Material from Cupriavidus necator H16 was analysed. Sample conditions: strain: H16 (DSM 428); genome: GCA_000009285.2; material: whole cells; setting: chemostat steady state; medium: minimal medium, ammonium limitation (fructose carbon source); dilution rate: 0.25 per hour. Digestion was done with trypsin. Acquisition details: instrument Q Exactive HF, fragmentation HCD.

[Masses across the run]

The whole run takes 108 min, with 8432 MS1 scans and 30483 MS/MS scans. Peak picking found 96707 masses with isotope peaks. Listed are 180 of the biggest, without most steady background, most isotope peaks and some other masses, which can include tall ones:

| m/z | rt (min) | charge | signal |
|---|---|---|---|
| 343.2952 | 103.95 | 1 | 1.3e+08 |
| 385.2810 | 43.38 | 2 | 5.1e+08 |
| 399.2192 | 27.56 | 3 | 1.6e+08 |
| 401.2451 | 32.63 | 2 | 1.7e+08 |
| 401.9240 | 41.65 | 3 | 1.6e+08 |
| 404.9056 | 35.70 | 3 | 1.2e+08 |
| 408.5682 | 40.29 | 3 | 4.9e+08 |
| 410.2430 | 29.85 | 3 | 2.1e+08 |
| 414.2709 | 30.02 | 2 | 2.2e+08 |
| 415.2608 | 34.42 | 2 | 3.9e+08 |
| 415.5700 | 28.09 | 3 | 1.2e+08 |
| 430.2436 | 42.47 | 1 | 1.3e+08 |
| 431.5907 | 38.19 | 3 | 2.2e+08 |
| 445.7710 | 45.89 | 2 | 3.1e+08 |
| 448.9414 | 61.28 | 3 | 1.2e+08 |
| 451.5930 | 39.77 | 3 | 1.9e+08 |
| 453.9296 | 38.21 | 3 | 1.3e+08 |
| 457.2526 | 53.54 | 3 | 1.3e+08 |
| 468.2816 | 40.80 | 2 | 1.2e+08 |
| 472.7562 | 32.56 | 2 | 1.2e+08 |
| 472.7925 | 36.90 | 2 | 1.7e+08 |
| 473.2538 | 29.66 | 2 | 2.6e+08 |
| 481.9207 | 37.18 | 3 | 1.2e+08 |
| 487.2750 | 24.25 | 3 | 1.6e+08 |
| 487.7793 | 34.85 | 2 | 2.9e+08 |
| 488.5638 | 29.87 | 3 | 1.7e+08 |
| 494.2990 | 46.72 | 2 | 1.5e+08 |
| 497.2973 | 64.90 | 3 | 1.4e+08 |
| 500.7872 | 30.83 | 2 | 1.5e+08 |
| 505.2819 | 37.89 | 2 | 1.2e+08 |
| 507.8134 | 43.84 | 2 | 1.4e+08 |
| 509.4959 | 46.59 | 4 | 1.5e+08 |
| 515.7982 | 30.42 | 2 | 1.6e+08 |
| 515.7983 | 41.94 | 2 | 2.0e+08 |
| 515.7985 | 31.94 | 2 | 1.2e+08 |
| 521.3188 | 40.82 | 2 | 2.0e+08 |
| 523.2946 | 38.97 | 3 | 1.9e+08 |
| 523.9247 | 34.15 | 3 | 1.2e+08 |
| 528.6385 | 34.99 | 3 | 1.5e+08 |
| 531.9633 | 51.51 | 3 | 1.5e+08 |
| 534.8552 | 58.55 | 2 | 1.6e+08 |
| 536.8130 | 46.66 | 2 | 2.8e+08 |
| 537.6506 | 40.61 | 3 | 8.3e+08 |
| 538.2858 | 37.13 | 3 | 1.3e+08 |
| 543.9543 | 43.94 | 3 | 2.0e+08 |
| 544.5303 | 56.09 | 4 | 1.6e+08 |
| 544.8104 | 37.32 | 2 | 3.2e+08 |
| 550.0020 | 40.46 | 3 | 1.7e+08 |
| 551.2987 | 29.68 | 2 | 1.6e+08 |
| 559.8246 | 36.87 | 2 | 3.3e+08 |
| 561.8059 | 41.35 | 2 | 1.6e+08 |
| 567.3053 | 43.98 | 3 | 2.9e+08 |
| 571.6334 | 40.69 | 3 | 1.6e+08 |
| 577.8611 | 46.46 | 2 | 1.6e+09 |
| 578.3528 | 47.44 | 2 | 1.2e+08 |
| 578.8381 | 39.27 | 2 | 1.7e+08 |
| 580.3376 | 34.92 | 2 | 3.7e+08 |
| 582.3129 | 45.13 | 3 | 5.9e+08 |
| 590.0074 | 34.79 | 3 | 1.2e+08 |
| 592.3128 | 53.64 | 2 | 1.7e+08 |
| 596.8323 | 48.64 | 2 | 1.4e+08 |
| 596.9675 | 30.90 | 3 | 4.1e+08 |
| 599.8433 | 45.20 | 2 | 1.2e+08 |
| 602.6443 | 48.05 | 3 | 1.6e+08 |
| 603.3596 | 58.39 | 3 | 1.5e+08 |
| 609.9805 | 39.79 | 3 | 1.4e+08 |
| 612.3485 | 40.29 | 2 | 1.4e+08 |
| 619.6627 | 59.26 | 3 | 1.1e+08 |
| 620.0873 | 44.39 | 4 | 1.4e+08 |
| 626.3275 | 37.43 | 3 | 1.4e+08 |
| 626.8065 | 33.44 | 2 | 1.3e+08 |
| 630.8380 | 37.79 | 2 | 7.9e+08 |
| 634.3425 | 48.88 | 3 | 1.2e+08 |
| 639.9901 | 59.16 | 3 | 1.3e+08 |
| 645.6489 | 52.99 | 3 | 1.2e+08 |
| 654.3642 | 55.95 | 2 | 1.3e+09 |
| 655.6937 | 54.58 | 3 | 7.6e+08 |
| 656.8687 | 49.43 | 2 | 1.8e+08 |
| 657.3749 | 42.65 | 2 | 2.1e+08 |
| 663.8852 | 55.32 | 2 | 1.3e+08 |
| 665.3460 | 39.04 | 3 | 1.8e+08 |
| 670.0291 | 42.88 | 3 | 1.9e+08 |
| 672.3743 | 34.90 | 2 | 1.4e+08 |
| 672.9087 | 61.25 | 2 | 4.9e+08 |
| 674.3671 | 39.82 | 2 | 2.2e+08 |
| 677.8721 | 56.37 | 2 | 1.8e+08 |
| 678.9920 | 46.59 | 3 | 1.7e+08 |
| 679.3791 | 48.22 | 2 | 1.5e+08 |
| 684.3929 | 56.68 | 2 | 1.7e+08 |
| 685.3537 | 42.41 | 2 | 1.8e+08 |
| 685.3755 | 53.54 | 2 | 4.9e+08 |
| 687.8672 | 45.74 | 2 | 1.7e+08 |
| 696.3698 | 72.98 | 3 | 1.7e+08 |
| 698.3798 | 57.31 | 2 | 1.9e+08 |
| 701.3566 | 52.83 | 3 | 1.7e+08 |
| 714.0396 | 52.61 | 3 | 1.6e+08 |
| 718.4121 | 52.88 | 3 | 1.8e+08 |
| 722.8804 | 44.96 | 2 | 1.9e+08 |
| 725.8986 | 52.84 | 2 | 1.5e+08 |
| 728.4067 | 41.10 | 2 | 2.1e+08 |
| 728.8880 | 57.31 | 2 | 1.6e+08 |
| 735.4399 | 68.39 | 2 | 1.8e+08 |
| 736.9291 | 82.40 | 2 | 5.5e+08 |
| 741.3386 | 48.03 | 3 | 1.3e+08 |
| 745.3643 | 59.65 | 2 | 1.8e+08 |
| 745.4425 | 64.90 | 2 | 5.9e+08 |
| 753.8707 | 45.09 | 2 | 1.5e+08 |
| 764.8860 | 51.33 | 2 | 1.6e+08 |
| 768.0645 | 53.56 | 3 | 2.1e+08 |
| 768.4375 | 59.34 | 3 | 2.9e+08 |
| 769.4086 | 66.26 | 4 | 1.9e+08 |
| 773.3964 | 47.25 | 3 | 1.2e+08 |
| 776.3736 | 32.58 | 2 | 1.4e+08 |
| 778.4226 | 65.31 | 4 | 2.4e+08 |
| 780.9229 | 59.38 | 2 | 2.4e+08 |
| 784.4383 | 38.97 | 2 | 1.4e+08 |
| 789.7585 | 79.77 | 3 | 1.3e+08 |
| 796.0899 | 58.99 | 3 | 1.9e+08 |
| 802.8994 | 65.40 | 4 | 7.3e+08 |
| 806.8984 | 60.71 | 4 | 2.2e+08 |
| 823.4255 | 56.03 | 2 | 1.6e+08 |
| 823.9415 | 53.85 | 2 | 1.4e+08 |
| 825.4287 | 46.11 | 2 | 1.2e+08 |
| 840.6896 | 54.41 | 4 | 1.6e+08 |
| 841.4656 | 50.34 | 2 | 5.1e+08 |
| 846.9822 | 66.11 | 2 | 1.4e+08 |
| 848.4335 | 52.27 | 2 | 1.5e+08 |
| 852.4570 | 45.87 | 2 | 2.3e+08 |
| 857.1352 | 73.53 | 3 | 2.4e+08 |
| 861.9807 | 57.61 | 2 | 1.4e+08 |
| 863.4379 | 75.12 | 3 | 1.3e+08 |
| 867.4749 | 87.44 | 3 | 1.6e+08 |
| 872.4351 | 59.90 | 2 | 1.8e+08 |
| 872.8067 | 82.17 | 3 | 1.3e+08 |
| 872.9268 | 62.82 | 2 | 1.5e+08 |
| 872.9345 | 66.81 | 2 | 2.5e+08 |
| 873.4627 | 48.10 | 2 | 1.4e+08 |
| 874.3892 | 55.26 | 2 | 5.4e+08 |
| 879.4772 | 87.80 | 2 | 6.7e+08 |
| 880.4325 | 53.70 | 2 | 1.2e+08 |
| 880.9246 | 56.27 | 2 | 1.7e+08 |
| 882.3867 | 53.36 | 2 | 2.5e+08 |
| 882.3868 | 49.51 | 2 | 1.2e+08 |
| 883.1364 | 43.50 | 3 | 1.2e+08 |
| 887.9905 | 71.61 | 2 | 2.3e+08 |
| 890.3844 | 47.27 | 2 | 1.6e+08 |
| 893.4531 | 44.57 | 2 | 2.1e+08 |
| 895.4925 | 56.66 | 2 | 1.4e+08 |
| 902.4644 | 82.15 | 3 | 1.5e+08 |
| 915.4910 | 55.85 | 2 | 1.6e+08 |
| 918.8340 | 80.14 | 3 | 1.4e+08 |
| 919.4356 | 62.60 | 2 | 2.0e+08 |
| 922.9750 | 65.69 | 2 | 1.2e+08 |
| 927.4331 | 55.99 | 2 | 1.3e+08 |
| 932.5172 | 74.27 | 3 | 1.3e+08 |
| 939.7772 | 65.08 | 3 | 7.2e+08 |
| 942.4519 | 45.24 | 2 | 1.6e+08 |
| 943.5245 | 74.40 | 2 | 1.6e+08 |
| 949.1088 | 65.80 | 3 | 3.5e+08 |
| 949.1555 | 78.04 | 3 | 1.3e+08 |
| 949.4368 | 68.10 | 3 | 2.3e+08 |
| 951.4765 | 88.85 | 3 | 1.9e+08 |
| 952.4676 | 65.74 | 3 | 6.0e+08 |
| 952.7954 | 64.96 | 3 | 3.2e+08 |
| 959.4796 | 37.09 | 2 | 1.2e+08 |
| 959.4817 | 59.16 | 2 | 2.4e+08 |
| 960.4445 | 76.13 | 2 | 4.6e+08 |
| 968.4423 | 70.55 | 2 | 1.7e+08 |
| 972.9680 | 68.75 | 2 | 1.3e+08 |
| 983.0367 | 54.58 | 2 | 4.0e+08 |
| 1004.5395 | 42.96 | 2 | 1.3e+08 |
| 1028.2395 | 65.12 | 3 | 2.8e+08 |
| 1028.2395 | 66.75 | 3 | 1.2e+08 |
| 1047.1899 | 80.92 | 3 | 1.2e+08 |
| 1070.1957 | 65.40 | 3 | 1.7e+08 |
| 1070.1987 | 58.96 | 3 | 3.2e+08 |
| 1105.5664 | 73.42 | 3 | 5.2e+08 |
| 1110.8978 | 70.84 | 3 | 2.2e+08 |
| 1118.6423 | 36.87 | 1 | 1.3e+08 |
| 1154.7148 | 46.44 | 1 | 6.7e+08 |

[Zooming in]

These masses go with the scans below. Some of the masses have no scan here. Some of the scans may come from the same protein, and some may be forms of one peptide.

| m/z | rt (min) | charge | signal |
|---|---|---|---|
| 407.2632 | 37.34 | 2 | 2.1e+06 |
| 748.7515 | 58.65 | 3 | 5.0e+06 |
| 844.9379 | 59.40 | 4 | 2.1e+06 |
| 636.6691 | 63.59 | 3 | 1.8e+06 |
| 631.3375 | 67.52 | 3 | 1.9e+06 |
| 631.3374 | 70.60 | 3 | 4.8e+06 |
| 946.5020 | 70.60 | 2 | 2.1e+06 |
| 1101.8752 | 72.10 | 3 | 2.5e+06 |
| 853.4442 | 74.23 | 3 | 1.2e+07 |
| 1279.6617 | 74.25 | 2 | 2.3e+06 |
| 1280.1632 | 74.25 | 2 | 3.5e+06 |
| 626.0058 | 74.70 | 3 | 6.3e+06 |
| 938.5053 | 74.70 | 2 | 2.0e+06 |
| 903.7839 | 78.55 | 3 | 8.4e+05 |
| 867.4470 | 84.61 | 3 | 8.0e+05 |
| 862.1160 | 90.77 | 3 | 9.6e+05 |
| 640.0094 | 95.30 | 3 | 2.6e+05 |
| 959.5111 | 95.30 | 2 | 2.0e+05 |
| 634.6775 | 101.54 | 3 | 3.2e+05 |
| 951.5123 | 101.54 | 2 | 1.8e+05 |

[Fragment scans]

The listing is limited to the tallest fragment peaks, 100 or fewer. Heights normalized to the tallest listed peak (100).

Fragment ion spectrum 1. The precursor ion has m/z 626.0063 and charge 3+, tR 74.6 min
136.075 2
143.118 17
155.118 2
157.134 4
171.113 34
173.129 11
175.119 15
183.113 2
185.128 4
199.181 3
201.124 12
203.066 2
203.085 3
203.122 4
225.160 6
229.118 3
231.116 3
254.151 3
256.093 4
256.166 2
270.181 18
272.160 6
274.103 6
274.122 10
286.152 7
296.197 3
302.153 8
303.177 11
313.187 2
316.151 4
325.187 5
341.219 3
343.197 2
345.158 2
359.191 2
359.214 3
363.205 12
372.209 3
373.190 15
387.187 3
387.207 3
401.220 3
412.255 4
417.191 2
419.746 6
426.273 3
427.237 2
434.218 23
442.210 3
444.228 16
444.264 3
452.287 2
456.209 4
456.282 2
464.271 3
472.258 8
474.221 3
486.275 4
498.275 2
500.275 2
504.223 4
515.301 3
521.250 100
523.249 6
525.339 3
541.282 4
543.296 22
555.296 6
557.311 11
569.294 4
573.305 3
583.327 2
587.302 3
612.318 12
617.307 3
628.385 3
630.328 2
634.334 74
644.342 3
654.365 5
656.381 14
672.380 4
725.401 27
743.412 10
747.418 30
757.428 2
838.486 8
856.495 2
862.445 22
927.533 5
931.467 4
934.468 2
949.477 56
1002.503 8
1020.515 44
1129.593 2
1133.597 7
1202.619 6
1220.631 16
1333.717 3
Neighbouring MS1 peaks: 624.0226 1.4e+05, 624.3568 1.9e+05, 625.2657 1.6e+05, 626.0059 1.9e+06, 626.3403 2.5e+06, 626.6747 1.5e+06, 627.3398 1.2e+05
Peptide call: VAVMAAISIASDLLSMQR
ID confidence: 0.99
From: Cell division protein ZapA (H16_A2974, Q0K7H1)
Peak annotations:
mz,ion
521.250,y4
634.334,y5
949.477,y8
1020.515,y9
171.113,b2
747.418,y6
725.401,b8-H2O
434.218,y3
862.445,y7
543.296,b6
270.181,b3
143.118,a2
1220.631,y11
373.190,int. AVMA
175.119,y1
656.381,b7
201.124,int. IS
173.129,int. IS-CO
303.177,y2
274.122,int. MAA
743.412,b8
1002.503,y9-H2O
472.258,b5
838.486,b9-H2O
302.153,int. AVM
1133.597,y10
286.152,y2-NH3
272.160,int. AIS
274.103,int. ASD
1202.619,y11-H2O
927.533,b10
931.467,y8-H2O
316.151,int. SDL
256.093,int. ASD-H2O
203.122,int. VM-CO
185.128,int. AI
157.134,int. AI-CO
504.223,y4-NH3
231.116,int. VM
401.220,b4
1333.717,y12
387.187,int. IASD
203.085,int. MA
229.118,int. DL
254.151,int. AIS-H2O
515.301,a6
628.385,a7
617.307,y5-NH3
444.264,a5
387.207,int. MAAI
256.166,int. AAI
417.191,y3-NH3
183.113,int. IS-H2O
203.066,int. SD
343.197,int. AAIS
856.495,b9
359.191,int. SIAS
1129.593,b12

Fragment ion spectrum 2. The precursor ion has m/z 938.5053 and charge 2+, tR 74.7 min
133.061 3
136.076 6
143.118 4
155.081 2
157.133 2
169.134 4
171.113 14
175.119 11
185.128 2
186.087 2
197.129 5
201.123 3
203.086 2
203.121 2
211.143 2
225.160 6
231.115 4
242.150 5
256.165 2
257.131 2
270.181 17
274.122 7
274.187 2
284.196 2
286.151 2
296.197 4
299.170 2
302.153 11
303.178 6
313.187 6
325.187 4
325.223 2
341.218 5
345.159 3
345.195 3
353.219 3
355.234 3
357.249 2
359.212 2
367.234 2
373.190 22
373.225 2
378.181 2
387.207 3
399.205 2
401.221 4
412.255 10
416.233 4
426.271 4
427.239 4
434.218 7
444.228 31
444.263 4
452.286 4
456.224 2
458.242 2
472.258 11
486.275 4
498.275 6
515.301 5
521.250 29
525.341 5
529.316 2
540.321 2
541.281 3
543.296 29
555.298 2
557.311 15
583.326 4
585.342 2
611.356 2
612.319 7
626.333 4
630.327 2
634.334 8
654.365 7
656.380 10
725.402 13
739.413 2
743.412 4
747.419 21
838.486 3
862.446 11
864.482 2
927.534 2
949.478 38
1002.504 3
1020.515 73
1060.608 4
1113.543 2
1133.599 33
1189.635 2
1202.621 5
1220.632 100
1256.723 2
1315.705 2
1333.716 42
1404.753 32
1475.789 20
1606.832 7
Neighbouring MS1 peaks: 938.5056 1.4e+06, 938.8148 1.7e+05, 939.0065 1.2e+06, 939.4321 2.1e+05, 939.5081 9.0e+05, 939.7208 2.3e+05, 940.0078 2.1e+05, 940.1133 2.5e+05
The same neutral mass as scan 1, at another charge and at about the same time. The peaks in common include scan 1's y5, y6, y7, y8, y9, y10, y11 and y12.
Peptide call: VAVMAAISIASDLLSMQR
ID confidence: 0.99
From: Cell division protein ZapA (H16_A2974, Q0K7H1)
Peak annotations:
mz,ion
1220.632,y11
1020.515,y9
1333.716,y12
949.478,y8
1133.599,y10
1404.753,y13
521.250,y4
543.296,b6
373.190,int. AVMA
747.419,y6
1475.789,y14
270.181,b3
171.113,b2
725.402,b8-H2O
862.446,y7
472.258,b5
302.153,int. AVM
175.119,y1
656.380,b7
634.334,y5
1606.832,y15
274.122,int. MAA
434.218,y3
303.178,y2
515.301,a6
1202.621,y11-H2O
401.221,b4
231.115,int. VM
143.118,a2
444.263,a5
743.412,b8
387.207,int. MAAI
1002.504,y9-H2O
838.486,b9-H2O
201.123,int. IS
203.086,int. MA
286.151,y2-NH3
927.534,b10
185.128,int. AI
203.121,int. VM-CO
157.133,int. AI-CO
256.165,int. AAI
373.225,a4
1315.705,y12-H2O

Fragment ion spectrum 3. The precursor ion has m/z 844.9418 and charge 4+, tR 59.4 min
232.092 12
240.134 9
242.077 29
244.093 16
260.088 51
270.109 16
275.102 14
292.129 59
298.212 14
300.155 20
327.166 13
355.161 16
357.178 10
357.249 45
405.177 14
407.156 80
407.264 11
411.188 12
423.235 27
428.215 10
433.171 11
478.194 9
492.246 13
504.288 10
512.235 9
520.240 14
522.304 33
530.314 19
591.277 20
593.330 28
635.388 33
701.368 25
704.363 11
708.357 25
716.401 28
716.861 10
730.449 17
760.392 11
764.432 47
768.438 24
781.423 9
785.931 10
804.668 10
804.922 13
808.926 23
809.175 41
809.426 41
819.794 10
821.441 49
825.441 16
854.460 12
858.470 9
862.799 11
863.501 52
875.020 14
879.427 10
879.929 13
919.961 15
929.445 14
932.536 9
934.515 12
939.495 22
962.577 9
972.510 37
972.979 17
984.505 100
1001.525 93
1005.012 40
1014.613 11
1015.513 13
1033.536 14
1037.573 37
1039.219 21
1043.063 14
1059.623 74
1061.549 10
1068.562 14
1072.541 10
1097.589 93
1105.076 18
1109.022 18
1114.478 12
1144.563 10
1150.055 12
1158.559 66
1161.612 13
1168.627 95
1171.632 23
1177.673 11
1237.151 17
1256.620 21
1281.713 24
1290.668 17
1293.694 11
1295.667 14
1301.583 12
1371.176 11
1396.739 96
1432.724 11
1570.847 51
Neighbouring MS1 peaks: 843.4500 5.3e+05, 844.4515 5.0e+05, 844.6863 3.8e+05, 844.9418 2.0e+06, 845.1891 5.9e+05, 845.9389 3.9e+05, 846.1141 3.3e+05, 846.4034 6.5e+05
Peptide call: DGSLSVEDDGRGIPVGIHPEEGVPVVEIVFTR via the M+2 peak
ID confidence: 0.99
From: DNA topoisomerase 4 subunit B (parE, Q0K8C2)
Peak annotations:
mz,ion
1001.525,y28+++
1059.623,y9
1158.559,b23++
863.501,y7
260.088,b3
1570.847,y14
764.432,y6
972.510,y27+++
1037.573,y19++
522.304,y4
635.388,y5
242.077,b3-H2O
423.235,y3
1039.219,y29+++
1256.620,b25++
530.314,y9++
1109.022,b22++
355.161,b4-H2O
854.460,y15++
1150.055,b23-NH3++
232.092,a3
819.794,y23+++
785.931,y14++
504.288,y4-H2O
512.235,int. PEEGV
962.577,y8

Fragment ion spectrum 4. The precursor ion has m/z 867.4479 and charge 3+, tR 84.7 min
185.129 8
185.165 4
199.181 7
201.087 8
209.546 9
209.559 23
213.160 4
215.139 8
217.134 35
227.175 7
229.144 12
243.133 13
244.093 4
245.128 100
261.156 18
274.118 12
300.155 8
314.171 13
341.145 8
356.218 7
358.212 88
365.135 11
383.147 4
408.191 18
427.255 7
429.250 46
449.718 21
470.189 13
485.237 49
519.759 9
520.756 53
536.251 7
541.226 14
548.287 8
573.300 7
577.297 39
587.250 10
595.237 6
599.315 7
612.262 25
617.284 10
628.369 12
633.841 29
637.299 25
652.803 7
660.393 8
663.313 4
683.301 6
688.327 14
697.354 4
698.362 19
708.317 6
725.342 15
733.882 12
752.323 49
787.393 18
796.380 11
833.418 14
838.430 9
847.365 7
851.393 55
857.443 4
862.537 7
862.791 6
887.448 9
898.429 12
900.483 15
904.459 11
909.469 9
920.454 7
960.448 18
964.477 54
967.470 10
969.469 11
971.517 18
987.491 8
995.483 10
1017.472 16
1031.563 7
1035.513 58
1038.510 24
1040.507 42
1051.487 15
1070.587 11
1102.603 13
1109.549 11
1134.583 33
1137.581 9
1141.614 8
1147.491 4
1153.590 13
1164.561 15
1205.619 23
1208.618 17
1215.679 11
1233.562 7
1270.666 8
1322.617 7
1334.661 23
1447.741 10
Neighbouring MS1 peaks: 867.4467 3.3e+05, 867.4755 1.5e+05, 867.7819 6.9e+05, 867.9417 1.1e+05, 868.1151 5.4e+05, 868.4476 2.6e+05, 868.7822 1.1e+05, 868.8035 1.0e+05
Peptide call: (+26.02)-FAIAPENEAALLEAVALVDTQM(+15.99)NK
ID confidence: 0.80
Also possible: anything else, 0.20
From: Cell division protein ZapA (H16_A2974, Q0K7H1), if the peptide is right
Peak annotations:
mz,ion
245.128,b2
358.212,b3
1035.513,y9
851.393,y7
964.477,y8
752.323,y6
429.250,b4
1040.507,b10
217.134,a2
1134.583,y10
637.299,y5
612.262,int. PENEAA
1205.619,y11
1334.661,y12
971.517,y9-CH4SO
408.191,y3
787.393,y7-CH4SO
261.156,y2
900.483,y8-CH4SO
688.327,y6-CH4SO
541.226,int. PENEA
243.133,int. LE
1153.590,b11
470.189,int. PENE
314.171,int. LEA
898.429,b8
969.469,b9
1070.587,y10-CH4SO
1447.741,y13
1270.666,y12-CH4SO
341.145,int. PEN
300.155,int. EAV
201.087,int. EA
1141.614,y11-CH4SO
215.139,int. LE-CO
185.129,int. AI
427.255,int. ALLE
199.181,int. LL-CO
573.300,y5-CH4SO
227.175,int. LL
356.218,int. LLE
536.251,y4
244.093,int. EN
185.165,int. LV-CO
213.160,int. LV

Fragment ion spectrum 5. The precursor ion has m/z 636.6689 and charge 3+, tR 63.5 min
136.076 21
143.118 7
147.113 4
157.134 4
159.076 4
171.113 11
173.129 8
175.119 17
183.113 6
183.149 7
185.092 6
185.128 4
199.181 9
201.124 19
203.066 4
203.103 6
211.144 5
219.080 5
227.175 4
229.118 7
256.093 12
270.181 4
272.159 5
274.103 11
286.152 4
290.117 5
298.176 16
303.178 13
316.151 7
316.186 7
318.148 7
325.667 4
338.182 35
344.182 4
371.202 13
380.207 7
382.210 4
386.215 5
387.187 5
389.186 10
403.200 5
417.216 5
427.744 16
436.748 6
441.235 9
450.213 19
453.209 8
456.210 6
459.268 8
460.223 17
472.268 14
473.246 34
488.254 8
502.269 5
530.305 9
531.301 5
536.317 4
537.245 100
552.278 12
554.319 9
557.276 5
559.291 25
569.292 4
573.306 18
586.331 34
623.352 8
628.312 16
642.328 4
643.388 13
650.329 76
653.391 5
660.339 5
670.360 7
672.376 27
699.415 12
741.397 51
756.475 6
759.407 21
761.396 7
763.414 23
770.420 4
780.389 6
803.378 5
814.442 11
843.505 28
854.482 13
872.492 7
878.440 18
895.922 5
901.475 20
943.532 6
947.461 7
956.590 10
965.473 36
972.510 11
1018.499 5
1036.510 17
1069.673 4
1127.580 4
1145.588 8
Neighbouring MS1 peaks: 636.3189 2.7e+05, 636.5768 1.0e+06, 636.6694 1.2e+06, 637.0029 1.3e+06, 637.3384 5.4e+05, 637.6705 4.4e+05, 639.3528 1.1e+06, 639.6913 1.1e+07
Against scan 1, the neutral mass is about 31.99 Da heavier. Recurring here: that scan's b2, b3, y1 and y2.
Peptide call: VAVM(+15.99)AAISIASDLLSM(+15.99)QR
ID confidence: 0.99
From: Cell division protein ZapA (H16_A2974, Q0K7H1)
Peak annotations:
mz,ion
537.245,y4
650.329,y5
741.397,b8-H2O
965.473,y8
586.331,y5-CH4SO
473.246,y4-CH4SO
672.376,b7
559.291,b6
763.414,y6
759.407,b8
901.475,y8-CH4SO
450.213,y3
201.124,int. IS
878.440,y7
1036.510,y9
175.119,y1
854.482,b9-H2O
303.178,y2
699.415,y6-CH4SO
256.093,int. ASD-H2O
814.442,y7-CH4SO
972.510,y9-CH4SO
171.113,b2
274.103,int. ASD
389.186,int. AVM(+15.99)A
199.181,int. LL-CO
1145.588,b12
173.129,int. IS-CO
488.254,b5
143.118,a2
872.492,b9
947.461,y8-H2O
229.118,int. DL
318.148,int. AVM(+15.99)
316.151,int. SDL
943.532,b10
183.113,int. IS-H2O
417.216,b4
1018.499,y9-H2O
290.117,int. M(+15.99)AA
386.215,y3-CH4SO
387.187,int. IASD
272.159,int. AIS
403.200,int. M(+15.99)AAI
219.080,int. M(+15.99)A
227.175,int. LL
270.181,b3
203.066,int. SD
325.667,y5++
185.128,int. AI
382.210,y6++
159.076,int. AS
286.152,y2-NH3
157.134,int. AI-CO
1127.580,b12-H2O
Further peaks fit a co-eluting peptide: TTLISILAGLNR (2+), giving b2 203.103, b3 316.186, y4 459.268, y5 530.305, y6 643.388, y7 756.475, y8 843.505, y9 956.590, y10 1069.673

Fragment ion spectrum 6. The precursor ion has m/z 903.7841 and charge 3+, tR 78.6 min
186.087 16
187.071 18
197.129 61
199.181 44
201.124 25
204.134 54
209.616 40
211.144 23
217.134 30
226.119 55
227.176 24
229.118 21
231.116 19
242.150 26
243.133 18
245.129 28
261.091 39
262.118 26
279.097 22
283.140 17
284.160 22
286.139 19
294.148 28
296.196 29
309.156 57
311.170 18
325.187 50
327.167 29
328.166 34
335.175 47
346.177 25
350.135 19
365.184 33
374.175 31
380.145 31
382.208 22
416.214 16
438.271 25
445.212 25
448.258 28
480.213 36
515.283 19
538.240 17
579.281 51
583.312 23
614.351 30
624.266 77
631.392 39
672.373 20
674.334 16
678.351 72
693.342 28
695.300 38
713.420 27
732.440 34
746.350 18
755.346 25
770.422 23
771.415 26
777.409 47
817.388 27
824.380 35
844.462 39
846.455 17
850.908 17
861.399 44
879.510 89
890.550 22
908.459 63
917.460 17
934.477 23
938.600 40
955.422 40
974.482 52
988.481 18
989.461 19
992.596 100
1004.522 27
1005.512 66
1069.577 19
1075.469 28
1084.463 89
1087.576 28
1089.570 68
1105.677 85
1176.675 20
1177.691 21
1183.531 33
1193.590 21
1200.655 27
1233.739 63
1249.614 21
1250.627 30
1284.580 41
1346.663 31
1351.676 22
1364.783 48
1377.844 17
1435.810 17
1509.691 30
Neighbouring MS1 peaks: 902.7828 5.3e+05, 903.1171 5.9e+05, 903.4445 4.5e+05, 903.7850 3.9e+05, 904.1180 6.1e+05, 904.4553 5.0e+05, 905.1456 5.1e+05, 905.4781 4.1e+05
Peptide call: LLPVSLGEYDLPQTVEMMNMLMGK
ID confidence: 0.99
From: DNA topoisomerase 4 subunit B (parE, Q0K8C2)
Peak annotations:
mz,ion
1084.463,y9
204.134,y2
335.175,y3
199.181,a2
1284.580,y11
955.422,y8
824.380,y7
1183.531,y10
1509.691,y13
1087.576,b10
448.258,y4
693.342,y6
1200.655,b11
755.346,y13++
227.176,b2
746.350,y13-H2O++

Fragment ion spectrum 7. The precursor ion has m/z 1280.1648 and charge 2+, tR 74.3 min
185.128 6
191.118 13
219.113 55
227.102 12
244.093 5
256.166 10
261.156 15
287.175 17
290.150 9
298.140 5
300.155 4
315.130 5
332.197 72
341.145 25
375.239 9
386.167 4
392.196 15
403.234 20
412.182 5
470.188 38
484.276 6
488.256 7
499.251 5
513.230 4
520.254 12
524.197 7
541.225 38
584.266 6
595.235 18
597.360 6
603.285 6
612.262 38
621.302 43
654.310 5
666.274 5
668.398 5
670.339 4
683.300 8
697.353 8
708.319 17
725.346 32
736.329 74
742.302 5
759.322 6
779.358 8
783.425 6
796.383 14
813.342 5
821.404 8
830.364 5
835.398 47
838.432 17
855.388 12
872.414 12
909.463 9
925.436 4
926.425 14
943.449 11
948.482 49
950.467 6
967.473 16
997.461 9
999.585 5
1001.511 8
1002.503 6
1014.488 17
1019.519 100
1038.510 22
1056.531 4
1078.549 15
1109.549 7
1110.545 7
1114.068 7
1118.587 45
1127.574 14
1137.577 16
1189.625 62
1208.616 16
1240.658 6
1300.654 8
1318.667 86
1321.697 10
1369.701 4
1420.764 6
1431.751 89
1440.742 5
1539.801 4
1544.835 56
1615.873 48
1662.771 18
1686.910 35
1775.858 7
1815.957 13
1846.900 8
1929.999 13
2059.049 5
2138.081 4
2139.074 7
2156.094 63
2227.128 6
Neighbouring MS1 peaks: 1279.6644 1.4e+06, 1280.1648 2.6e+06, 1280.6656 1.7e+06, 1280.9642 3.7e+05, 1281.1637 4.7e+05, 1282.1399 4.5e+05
Peptide call: FAIAPENEAALLEAVALVDTQMNK via the M+1 peak
ID confidence: 0.99
From: Cell division protein ZapA (H16_A2974, Q0K7H1)
Peak annotations:
mz,ion
1019.519,y9
1431.751,y13
1318.667,y12
736.329,y6
332.197,b3
2156.094,y20
1189.625,y11
1544.835,y14
219.113,b2
948.482,y8
1615.873,y15
835.398,y7
1118.587,y10
621.302,y5
612.262,int. PENEAA
541.225,int. PENEA
470.188,int. PENE
1686.910,y16
341.145,int. PEN
403.234,b4
1014.488,b10
261.156,y2
392.196,y3
1078.549,y20++
1127.574,b11
926.425,b9-NH3
1815.957,y17
191.118,a2
1929.999,y18
520.254,y4
855.388,b8-NH3
227.102,int. PE
872.414,b8
943.449,b9
256.166,int. AIA
997.461,b10-NH3
375.239,a4
1300.654,y12-H2O
1001.511,y9-H2O
1110.545,b11-NH3
2139.074,y20-NH3
1114.068,y21++
185.128,int. AI
2227.128,y21
1240.658,b12
2059.049,y19
1440.742,b14
315.130,int. NEA
244.093,int. EN
412.182,int. APEN
298.140,int. APE
2138.081,y20-H2O
386.167,int. NEAA
1369.701,b13
300.155,int. EAV
1539.801,b15
925.436,b9-H2O

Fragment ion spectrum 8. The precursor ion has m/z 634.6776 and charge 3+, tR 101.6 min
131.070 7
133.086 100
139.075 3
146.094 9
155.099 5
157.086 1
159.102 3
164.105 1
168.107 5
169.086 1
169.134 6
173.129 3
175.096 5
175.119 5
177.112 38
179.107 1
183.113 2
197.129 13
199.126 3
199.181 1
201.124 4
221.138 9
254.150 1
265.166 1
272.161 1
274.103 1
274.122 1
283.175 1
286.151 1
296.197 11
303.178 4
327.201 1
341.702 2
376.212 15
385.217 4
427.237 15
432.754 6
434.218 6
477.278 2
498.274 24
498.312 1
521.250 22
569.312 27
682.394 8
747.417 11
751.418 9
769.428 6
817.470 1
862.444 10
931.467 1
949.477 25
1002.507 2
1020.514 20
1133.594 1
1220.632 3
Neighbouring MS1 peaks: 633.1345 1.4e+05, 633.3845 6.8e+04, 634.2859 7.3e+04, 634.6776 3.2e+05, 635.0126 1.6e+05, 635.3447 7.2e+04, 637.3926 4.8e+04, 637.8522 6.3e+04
Relative to scan 1, the neutral mass is about 26.01 Da heavier. Recurring here: scan 1's y3, y4, y6, y7, y8, y9, y10 and y11. Moved by the same mass: that scan's b2 to 197.129, b3 to 296.197, b4 to 427.237, b5 to 498.274, b6 to 569.312.
Peptide call: (+26.02)-VAVMAAISIASDLLSMQR
ID confidence: 0.90
From: Cell division protein ZapA (H16_A2974, Q0K7H1)
Peak annotations:
mz,ion
569.312,b6
949.477,y8
498.274,b5
521.250,y4
1020.514,y9
427.237,b4
197.129,b2
747.417,y6
296.197,b3
862.444,y7
751.418,b8-H2O
682.394,b7
169.134,a2
769.428,b8
434.218,y3
175.119,y1
303.178,y2
201.124,int. IS
173.129,int. IS-CO
1220.632,y11
1002.507,y9-H2O
183.113,int. IS-H2O
286.151,y2-NH3
254.150,int. AIS-H2O
1133.594,y10
274.103,int. ASD
272.161,int. AIS
274.122,int. MAA
931.467,y8-H2O

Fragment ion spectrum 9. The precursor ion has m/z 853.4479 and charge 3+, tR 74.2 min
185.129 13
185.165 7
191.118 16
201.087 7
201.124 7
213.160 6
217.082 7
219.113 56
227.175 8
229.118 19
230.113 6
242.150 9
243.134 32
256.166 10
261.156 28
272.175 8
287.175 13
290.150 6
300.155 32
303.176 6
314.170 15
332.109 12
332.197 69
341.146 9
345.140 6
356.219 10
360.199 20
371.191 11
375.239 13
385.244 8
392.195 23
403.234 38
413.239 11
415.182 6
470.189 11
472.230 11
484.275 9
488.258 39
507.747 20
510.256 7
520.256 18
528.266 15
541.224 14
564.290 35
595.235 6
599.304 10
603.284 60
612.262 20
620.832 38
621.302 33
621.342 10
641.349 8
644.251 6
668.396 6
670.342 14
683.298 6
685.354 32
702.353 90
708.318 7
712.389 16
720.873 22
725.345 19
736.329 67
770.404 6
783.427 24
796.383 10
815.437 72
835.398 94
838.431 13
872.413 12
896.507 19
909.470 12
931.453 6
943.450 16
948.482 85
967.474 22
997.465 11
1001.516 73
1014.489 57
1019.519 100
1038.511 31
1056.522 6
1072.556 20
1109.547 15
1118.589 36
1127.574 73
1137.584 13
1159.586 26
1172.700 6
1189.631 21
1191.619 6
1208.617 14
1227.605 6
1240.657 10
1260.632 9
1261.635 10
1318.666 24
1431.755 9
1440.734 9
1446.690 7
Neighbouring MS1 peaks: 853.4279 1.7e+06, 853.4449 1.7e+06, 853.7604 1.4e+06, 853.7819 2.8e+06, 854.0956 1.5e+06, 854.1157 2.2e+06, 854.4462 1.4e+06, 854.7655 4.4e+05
Peptide call: FAIAPENEAALLEAVALVDTQMNK
ID confidence: 0.99
From: Cell division protein ZapA (H16_A2974, Q0K7H1)
Peak annotations:
mz,ion
1019.519,y9
835.398,y7
948.482,y8
1127.574,b11
1001.516,y9-H2O
332.197,b3
736.329,y6
1014.489,b10
219.113,b2
403.234,b4
1118.589,y10
621.302,y5
243.134,int. LE
261.156,y2
1318.666,y12
392.195,y3
1189.631,y11
612.262,int. PENEAA
520.256,y4
191.118,a2
943.450,b9
314.170,int. LEA
541.224,int. PENEA
375.239,a4
185.129,int. AI
872.413,b8
371.191,int. EAVA
470.189,int. PENE
997.465,b10-NH3
256.166,int. AIA
356.219,int. LLE
1240.657,b12
242.150,int. AVA
1431.755,y13
1440.734,b14
341.146,int. PEN
227.175,int. LL
217.082,int. DT
201.087,int. EA
185.165,int. LV-CO
213.160,int. LV
931.453,y8-NH3
230.113,int. TQ
345.140,int. DTQ
Further peaks fit a co-eluting peptide: LDALDLAAISEDATSAWLVDQGGAR (3+), giving b2 229.118, b3 300.155, y3 303.176, y4 360.199, b4 413.239, y5 488.258, b5 528.266, y6 603.284, b6 641.349, y7 702.353, b7 712.389, b8 783.427, y8 815.437, b9 896.507, y10 1072.556, y11 1159.586, b12 1227.605, y12 1260.632, y14 1446.690

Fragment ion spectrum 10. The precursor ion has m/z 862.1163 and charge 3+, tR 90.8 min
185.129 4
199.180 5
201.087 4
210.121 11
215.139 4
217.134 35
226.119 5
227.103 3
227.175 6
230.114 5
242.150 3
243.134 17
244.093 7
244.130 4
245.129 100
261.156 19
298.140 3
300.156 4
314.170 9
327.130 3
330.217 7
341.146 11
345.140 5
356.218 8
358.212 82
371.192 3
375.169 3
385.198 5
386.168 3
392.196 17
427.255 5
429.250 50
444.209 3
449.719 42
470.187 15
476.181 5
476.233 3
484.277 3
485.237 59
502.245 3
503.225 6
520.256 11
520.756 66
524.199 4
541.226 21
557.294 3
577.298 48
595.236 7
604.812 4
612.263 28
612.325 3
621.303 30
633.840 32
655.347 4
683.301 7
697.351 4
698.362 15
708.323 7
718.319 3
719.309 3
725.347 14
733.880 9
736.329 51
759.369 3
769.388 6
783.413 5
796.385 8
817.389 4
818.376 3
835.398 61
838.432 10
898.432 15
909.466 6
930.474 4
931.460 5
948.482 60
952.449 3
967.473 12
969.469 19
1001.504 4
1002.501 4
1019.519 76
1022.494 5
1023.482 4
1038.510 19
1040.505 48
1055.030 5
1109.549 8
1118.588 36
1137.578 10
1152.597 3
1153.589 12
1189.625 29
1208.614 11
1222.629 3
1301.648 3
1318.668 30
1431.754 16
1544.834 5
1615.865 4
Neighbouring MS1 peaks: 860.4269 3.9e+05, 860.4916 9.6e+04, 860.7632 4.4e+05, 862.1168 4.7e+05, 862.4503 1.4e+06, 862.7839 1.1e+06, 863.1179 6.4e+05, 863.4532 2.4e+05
Peptide call: (+26.02)-FAIAPENEAALLEAVALVDTQMNK
ID confidence: 0.50
Also possible: anything else, 0.50
From: Cell division protein ZapA (H16_A2974, Q0K7H1), if the peptide is right
Peak annotations:
mz,ion
245.129,b2
358.212,b3
1019.519,y9
835.398,y7
948.482,y8
736.329,y6
429.250,b4
1040.505,b10
1118.588,y10
217.134,a2
1318.668,y12
621.303,y5
1189.625,y11
612.263,int. PENEAA
541.226,int. PENEA
261.156,y2
969.469,b9
392.196,y3
243.134,int. LE
1431.754,y13
898.432,b8
470.187,int. PENE
1153.589,b11
520.256,y4
341.146,int. PEN
314.170,int. LEA
356.218,int. LLE
244.093,int. EN
330.217,a3
227.175,int. LL
503.225,y4-NH3
769.388,b7
199.180,int. LL-CO
931.460,y8-NH3
345.140,int. DTQ
1022.494,b10-H2O
1544.834,y14
427.255,int. ALLE
476.181,int. DTQM
230.114,int. TQ
215.139,int. LE-CO
1023.482,b10-NH3
1002.501,y9-NH3
244.130,y2-NH3
655.347,b6
1001.504,y9-H2O
201.087,int. EA
817.389,y7-H2O
1615.865,y15
930.474,y8-H2O
185.129,int. AI
300.156,int. EAV
1301.648,y12-NH3
818.376,y7-NH3
718.319,y6-H2O
227.103,int. PE
719.309,y6-NH3
242.150,int. AVA
444.209,int. VDTQ
952.449,b9-NH3
371.192,int. EAVA
327.130,int. DTQ-H2O
298.140,int. APE
502.245,y4-H2O
386.168,int. NEAA
375.169,y3-NH3

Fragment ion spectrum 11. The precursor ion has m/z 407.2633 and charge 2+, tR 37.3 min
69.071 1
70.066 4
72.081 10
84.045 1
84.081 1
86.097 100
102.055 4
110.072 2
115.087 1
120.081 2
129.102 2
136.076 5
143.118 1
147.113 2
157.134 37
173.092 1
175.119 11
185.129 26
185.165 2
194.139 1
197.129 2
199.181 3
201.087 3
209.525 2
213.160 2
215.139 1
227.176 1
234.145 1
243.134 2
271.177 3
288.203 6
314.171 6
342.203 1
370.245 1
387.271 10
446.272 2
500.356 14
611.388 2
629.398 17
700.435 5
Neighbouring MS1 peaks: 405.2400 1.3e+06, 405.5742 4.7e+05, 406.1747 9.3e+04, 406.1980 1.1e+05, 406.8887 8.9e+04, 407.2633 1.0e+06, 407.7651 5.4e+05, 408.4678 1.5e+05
Peptide call: LAELVIR
ID confidence: 0.99
From: DNA topoisomerase 4 subunit B (parE, Q0K8C2)
Peak annotations:
mz,ion
86.097,Imm-L/I
157.134,a2
185.129,b2
629.398,y5
500.356,y4
175.119,y1
387.271,y3
72.081,Imm-V
288.203,y2
314.171,b3
700.435,y6
102.055,Imm-E
201.087,int. AE
271.177,y2-NH3
611.388,y5-H2O
185.165,int. LV-CO
243.134,int. EL
213.160,int. LV
215.139,int. EL-CO
84.045,Imm-E-H2O
370.245,y3-NH3
173.092,int. AE-CO
342.203,int. ELV

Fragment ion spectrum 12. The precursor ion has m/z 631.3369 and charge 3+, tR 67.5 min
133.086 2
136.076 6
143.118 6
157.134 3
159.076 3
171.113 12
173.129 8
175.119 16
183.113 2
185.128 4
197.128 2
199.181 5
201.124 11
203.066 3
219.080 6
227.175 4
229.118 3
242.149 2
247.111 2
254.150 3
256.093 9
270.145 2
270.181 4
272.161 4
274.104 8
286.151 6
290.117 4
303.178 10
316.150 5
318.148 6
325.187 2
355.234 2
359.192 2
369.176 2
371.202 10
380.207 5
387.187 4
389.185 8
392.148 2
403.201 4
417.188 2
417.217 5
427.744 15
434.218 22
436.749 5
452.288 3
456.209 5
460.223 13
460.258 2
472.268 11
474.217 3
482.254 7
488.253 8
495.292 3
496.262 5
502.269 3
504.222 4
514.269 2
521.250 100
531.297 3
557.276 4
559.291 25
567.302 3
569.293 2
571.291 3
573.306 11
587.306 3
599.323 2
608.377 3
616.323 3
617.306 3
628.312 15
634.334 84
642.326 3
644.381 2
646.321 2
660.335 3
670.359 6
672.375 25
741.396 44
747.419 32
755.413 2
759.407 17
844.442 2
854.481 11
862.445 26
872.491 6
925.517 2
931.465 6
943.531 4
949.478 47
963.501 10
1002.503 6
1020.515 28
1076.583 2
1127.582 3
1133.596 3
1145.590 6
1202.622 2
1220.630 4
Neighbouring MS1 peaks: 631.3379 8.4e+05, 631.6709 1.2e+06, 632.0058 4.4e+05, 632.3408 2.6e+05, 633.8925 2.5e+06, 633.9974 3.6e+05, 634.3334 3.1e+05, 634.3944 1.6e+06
Relative to scan 5, this peptide measures about 16.00 Da lighter. Shared peaks include that scan's b6, b7, b8, b9, b10, b12, y1 and y2. Moved by the same mass: scan 5's y3 to 434.218, y4 to 521.250, y5 to 634.334, y6 to 747.419, y7 to 862.445.
Peptide call: VAVM(+15.99)AAISIASDLLSMQR
ID confidence: 0.99
From: Cell division protein ZapA (H16_A2974, Q0K7H1)
Peak annotations:
mz,ion
521.250,y4
634.334,y5
949.478,y8
741.396,b8-H2O
747.419,y6
1020.515,y9
862.445,y7
672.375,b7
559.291,b6
434.218,y3
759.407,b8
175.119,y1
460.223,int. LSMQ
171.113,b2
201.124,int. IS
854.481,b9-H2O
303.178,y2
256.093,int. ASD-H2O
389.185,int. AVM(+15.99)A
488.253,b5
274.104,int. ASD
173.129,int. IS-CO
1145.590,b12
318.148,int. AVM(+15.99)
1002.503,y9-H2O
143.118,a2
286.151,y2-NH3
219.080,int. M(+15.99)A
872.491,b9
931.465,y8-H2O
316.150,int. SDL
199.181,int. LL-CO
417.217,b4
943.531,b10
270.181,b3
387.187,int. IASD
227.175,int. LL
403.201,int. M(+15.99)AAI
272.161,int. AIS
290.117,int. M(+15.99)AA
504.222,y4-NH3
1220.630,y11
185.128,int. AI
495.292,b6-CH4SO
616.323,y5-H2O
254.150,int. AIS-H2O
617.306,y5-NH3
159.076,int. AS
1127.582,b12-H2O
203.066,int. SD
567.302,y10++
608.377,b7-CH4SO
531.297,a6
157.134,int. AI-CO
229.118,int. DL
1133.596,y10
644.381,a7
247.111,int. VM(+15.99)
1202.622,y11-H2O
183.113,int. IS-H2O
359.192,int. SIAS
844.442,y7-H2O
460.258,a5
417.188,y3-NH3
925.517,b10-H2O

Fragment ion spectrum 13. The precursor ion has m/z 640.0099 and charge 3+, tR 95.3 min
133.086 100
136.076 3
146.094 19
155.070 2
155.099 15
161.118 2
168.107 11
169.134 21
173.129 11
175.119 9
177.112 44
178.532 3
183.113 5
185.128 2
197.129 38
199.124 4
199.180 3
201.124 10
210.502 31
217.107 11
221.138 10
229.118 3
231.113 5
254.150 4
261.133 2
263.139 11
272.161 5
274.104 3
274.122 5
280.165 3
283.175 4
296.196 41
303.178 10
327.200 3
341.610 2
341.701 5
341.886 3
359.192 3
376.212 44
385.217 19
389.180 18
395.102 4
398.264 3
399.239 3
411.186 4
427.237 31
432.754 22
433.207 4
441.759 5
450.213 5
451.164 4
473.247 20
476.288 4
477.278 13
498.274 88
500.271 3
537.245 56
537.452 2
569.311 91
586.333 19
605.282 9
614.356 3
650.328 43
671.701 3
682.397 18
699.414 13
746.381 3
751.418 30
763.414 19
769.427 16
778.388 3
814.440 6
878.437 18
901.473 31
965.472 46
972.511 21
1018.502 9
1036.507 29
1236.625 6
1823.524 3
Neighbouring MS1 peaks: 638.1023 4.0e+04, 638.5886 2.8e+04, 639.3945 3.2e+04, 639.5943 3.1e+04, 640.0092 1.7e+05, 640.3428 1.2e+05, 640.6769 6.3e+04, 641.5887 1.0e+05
Compared with scan 5, this peptide measures about 10.02 Da heavier. Recurring here: scan 5's y2, y3, y4, y5, y6, y7, y8 and y9. Moved by the same mass: that scan's b4 to 427.237, b5 to 498.274, b6 to 569.311, b7 to 682.397, b8 to 769.427.
Peptide call: (+26.02)-VAVMAAISIASDLLSM(+15.99)QR
ID confidence: 0.90
From: Cell division protein ZapA (H16_A2974, Q0K7H1)
Peak annotations:
mz,ion
569.311,b6
498.274,b5
537.245,y4
965.472,y8
650.328,y5
296.196,b3
197.129,b2
901.473,y8-CH4SO
427.237,b4
751.418,b8-H2O
1036.507,y9
972.511,y9-CH4SO
169.134,a2
473.247,y4-CH4SO
586.333,y5-CH4SO
763.414,y6
878.437,y7
682.397,b7
769.427,b8
699.414,y6-CH4SO
173.129,int. IS-CO
303.178,y2
201.124,int. IS
175.119,y1
1018.502,y9-H2O
814.440,y7-CH4SO
1236.625,y11
450.213,y3
274.122,int. MAA
183.113,int. IS-H2O
272.161,int. AIS
254.150,int. AIS-H2O
399.239,a4
274.104,int. ASD
359.192,int. SIAS
229.118,int. DL
185.128,int. AI

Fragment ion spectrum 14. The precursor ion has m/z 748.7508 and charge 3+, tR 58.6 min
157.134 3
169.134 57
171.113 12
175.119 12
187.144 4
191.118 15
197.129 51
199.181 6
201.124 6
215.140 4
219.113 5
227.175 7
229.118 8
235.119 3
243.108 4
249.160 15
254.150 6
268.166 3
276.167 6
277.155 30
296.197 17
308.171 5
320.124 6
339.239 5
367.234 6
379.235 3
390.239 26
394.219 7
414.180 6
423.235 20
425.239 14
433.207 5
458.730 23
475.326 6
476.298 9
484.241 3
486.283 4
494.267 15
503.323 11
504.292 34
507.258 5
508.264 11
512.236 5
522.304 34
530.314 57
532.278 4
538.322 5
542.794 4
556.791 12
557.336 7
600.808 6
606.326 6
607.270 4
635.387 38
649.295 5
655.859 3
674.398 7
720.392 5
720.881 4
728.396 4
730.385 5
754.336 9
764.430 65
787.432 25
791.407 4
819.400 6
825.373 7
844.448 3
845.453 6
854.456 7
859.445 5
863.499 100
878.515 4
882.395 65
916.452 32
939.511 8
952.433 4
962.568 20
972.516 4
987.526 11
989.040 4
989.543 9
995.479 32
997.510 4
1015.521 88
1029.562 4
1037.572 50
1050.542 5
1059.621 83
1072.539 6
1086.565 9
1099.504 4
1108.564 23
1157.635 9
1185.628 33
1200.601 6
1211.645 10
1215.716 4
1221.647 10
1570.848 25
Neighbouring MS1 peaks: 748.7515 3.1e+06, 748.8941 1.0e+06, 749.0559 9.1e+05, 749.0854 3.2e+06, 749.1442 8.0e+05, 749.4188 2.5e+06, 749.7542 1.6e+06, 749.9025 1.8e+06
Peptide call: GIPVGIHPEEGVPVVEIVFTR
ID confidence: 0.99
From: DNA topoisomerase 4 subunit B (parE, Q0K8C2)
Peak annotations:
mz,ion
863.499,y7
1059.621,y9
764.430,y6
530.314,y9++
169.134,int. PV-CO
197.129,int. PV
1037.572,y19++
635.387,y5
504.292,y4-H2O
522.304,y4
1185.628,b12
1570.848,y14
962.568,y8
423.235,y3
296.197,int. VPV
425.239,int. PVVE
175.119,y1
171.113,b2
1086.565,b11
989.543,y18++ M+1
1157.635,a12
229.118,int. VE
939.511,y17++
674.398,b7
854.456,y15++
367.234,b4
845.453,y15-H2O++
276.167,y2
201.124,int. VE-CO
254.150,int. PVG
339.239,a4
308.171,int. GIH
512.236,int. PEEGV
538.322,int. PVVEI
989.040,y18++
1215.716,y11
728.396,y13-H2O++
235.119,int. HP
268.166,b3

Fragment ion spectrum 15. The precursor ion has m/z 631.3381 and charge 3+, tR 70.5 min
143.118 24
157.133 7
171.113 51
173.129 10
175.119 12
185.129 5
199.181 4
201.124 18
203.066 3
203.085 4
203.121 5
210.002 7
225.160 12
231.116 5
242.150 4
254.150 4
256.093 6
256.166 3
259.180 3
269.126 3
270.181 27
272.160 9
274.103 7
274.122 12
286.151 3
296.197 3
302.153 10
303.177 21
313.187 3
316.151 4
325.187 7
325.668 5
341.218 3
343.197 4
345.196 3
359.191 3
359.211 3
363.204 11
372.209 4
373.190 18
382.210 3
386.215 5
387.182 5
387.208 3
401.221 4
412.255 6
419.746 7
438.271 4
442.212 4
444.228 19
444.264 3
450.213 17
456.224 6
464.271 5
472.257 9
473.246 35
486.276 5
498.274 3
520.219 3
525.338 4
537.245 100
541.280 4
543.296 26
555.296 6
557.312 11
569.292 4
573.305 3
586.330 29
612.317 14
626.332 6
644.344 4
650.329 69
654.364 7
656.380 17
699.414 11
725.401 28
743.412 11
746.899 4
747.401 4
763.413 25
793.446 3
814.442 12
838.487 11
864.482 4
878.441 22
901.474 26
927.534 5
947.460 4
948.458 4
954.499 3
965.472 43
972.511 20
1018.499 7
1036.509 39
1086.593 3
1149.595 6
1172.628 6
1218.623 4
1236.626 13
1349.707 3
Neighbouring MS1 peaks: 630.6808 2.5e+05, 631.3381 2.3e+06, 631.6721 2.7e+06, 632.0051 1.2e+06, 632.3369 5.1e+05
Same precursor as scan 12, but 3 min later. A modification may sit on another residue here, which would move the fragments between the two sites. Recurring here: that scan's b2, b3, y1 and y2.
Peptide call: VAVMAAISIASDLLSM(+15.99)QR
ID confidence: 0.99
From: Cell division protein ZapA (H16_A2974, Q0K7H1)
Peak annotations:
mz,ion
537.245,y4
650.329,y5
171.113,b2
965.472,y8
1036.509,y9
473.246,y4-CH4SO
586.330,y5-CH4SO
725.401,b8-H2O
270.181,b3
543.296,b6
901.474,y8-CH4SO
763.413,y6
143.118,a2
878.441,y7
303.177,y2
972.511,y9-CH4SO
373.190,int. AVMA
201.124,int. IS
450.213,y3
656.380,b7
1236.626,y11
274.122,int. MAA
175.119,y1
814.442,y7-CH4SO
838.487,b9-H2O
699.414,y6-CH4SO
743.412,b8
302.153,int. AVM
173.129,int. IS-CO
272.160,int. AIS
472.257,b5
157.133,int. AI-CO
274.103,int. ASD
1018.499,y9-H2O
1149.595,y10
1172.628,y11-CH4SO
256.093,int. ASD-H2O
231.116,int. VM
325.668,y5++
927.534,b10
203.121,int. VM-CO
185.129,int. AI
386.215,y3-CH4SO
1218.623,y11-H2O
316.151,int. SDL
254.150,int. AIS-H2O
401.221,b4
203.085,int. MA
343.197,int. AAIS
948.458,y8-H2O M+1
947.460,y8-H2O
520.219,y4-NH3
256.166,int. AAI
269.126,y4++
203.066,int. SD
286.151,y2-NH3
1349.707,y12
359.191,int. SIAS
387.208,int. MAAI
382.210,y6++
444.264,a5

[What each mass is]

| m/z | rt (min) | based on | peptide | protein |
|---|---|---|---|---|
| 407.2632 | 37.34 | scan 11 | LAELVIR | parE |
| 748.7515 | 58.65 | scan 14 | GIPVGIHPEEGVPVVEIVFTR | parE |
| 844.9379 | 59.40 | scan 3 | DGSLSVEDDGRGIPVGIHPEEGVPVVEIVFTR via the M+2 peak | parE |
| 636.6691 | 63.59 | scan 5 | VAVM(+15.99)AAISIASDLLSM(+15.99)QR | Cell division protein ZapA (Q0K7H1) |
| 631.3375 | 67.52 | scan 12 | VAVM(+15.99)AAISIASDLLSMQR | Cell division protein ZapA (Q0K7H1) |
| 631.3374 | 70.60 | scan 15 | VAVMAAISIASDLLSM(+15.99)QR | Cell division protein ZapA (Q0K7H1) |
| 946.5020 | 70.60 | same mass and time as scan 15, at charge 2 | VAVMAAISIASDLLSM(+15.99)QR | Cell division protein ZapA (Q0K7H1) |
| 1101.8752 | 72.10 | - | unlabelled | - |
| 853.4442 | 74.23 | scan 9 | FAIAPENEAALLEAVALVDTQMNK | Cell division protein ZapA (Q0K7H1) |
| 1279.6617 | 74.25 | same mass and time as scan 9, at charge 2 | FAIAPENEAALLEAVALVDTQMNK | Cell division protein ZapA (Q0K7H1) |
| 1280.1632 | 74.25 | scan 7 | FAIAPENEAALLEAVALVDTQMNK via the M+1 peak | Cell division protein ZapA (Q0K7H1) |
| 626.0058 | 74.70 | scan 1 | VAVMAAISIASDLLSMQR | Cell division protein ZapA (Q0K7H1) |
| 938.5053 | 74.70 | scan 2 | VAVMAAISIASDLLSMQR | Cell division protein ZapA (Q0K7H1) |
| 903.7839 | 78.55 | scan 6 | LLPVSLGEYDLPQTVEMMNMLMGK | parE |
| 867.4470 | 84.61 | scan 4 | (+26.02)-FAIAPENEAALLEAVALVDTQM(+15.99)NK (uncertain) | Cell division protein ZapA (Q0K7H1), if the peptide is right |
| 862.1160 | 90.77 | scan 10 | (+26.02)-FAIAPENEAALLEAVALVDTQMNK (only a guess) | Cell division protein ZapA (Q0K7H1), if the peptide is right |
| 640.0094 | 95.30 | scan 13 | (+26.02)-VAVMAAISIASDLLSM(+15.99)QR | Cell division protein ZapA (Q0K7H1) |
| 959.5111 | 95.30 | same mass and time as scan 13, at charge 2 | (+26.02)-VAVMAAISIASDLLSM(+15.99)QR | Cell division protein ZapA (Q0K7H1) |
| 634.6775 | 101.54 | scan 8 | (+26.02)-VAVMAAISIASDLLSMQR | Cell division protein ZapA (Q0K7H1) |
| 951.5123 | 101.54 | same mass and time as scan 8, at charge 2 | (+26.02)-VAVMAAISIASDLLSMQR | Cell division protein ZapA (Q0K7H1) |

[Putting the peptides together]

- Scans 1, 2, 5, 7, 8, 9, 12, 13 and 15: 2 peptides of Cell division protein ZapA (H16_A2974, Q0K7H1). These scans cover residues 17-40 and 53-70 of its 110 residues. Scans 4 and 10 may belong here too.
- Scans 3, 6, 11 and 14: 4 peptides of DNA topoisomerase 4 subunit B (parE, Q0K8C2). These scans cover residues 65-96, 388-394 and 619-642 of its 663 residues.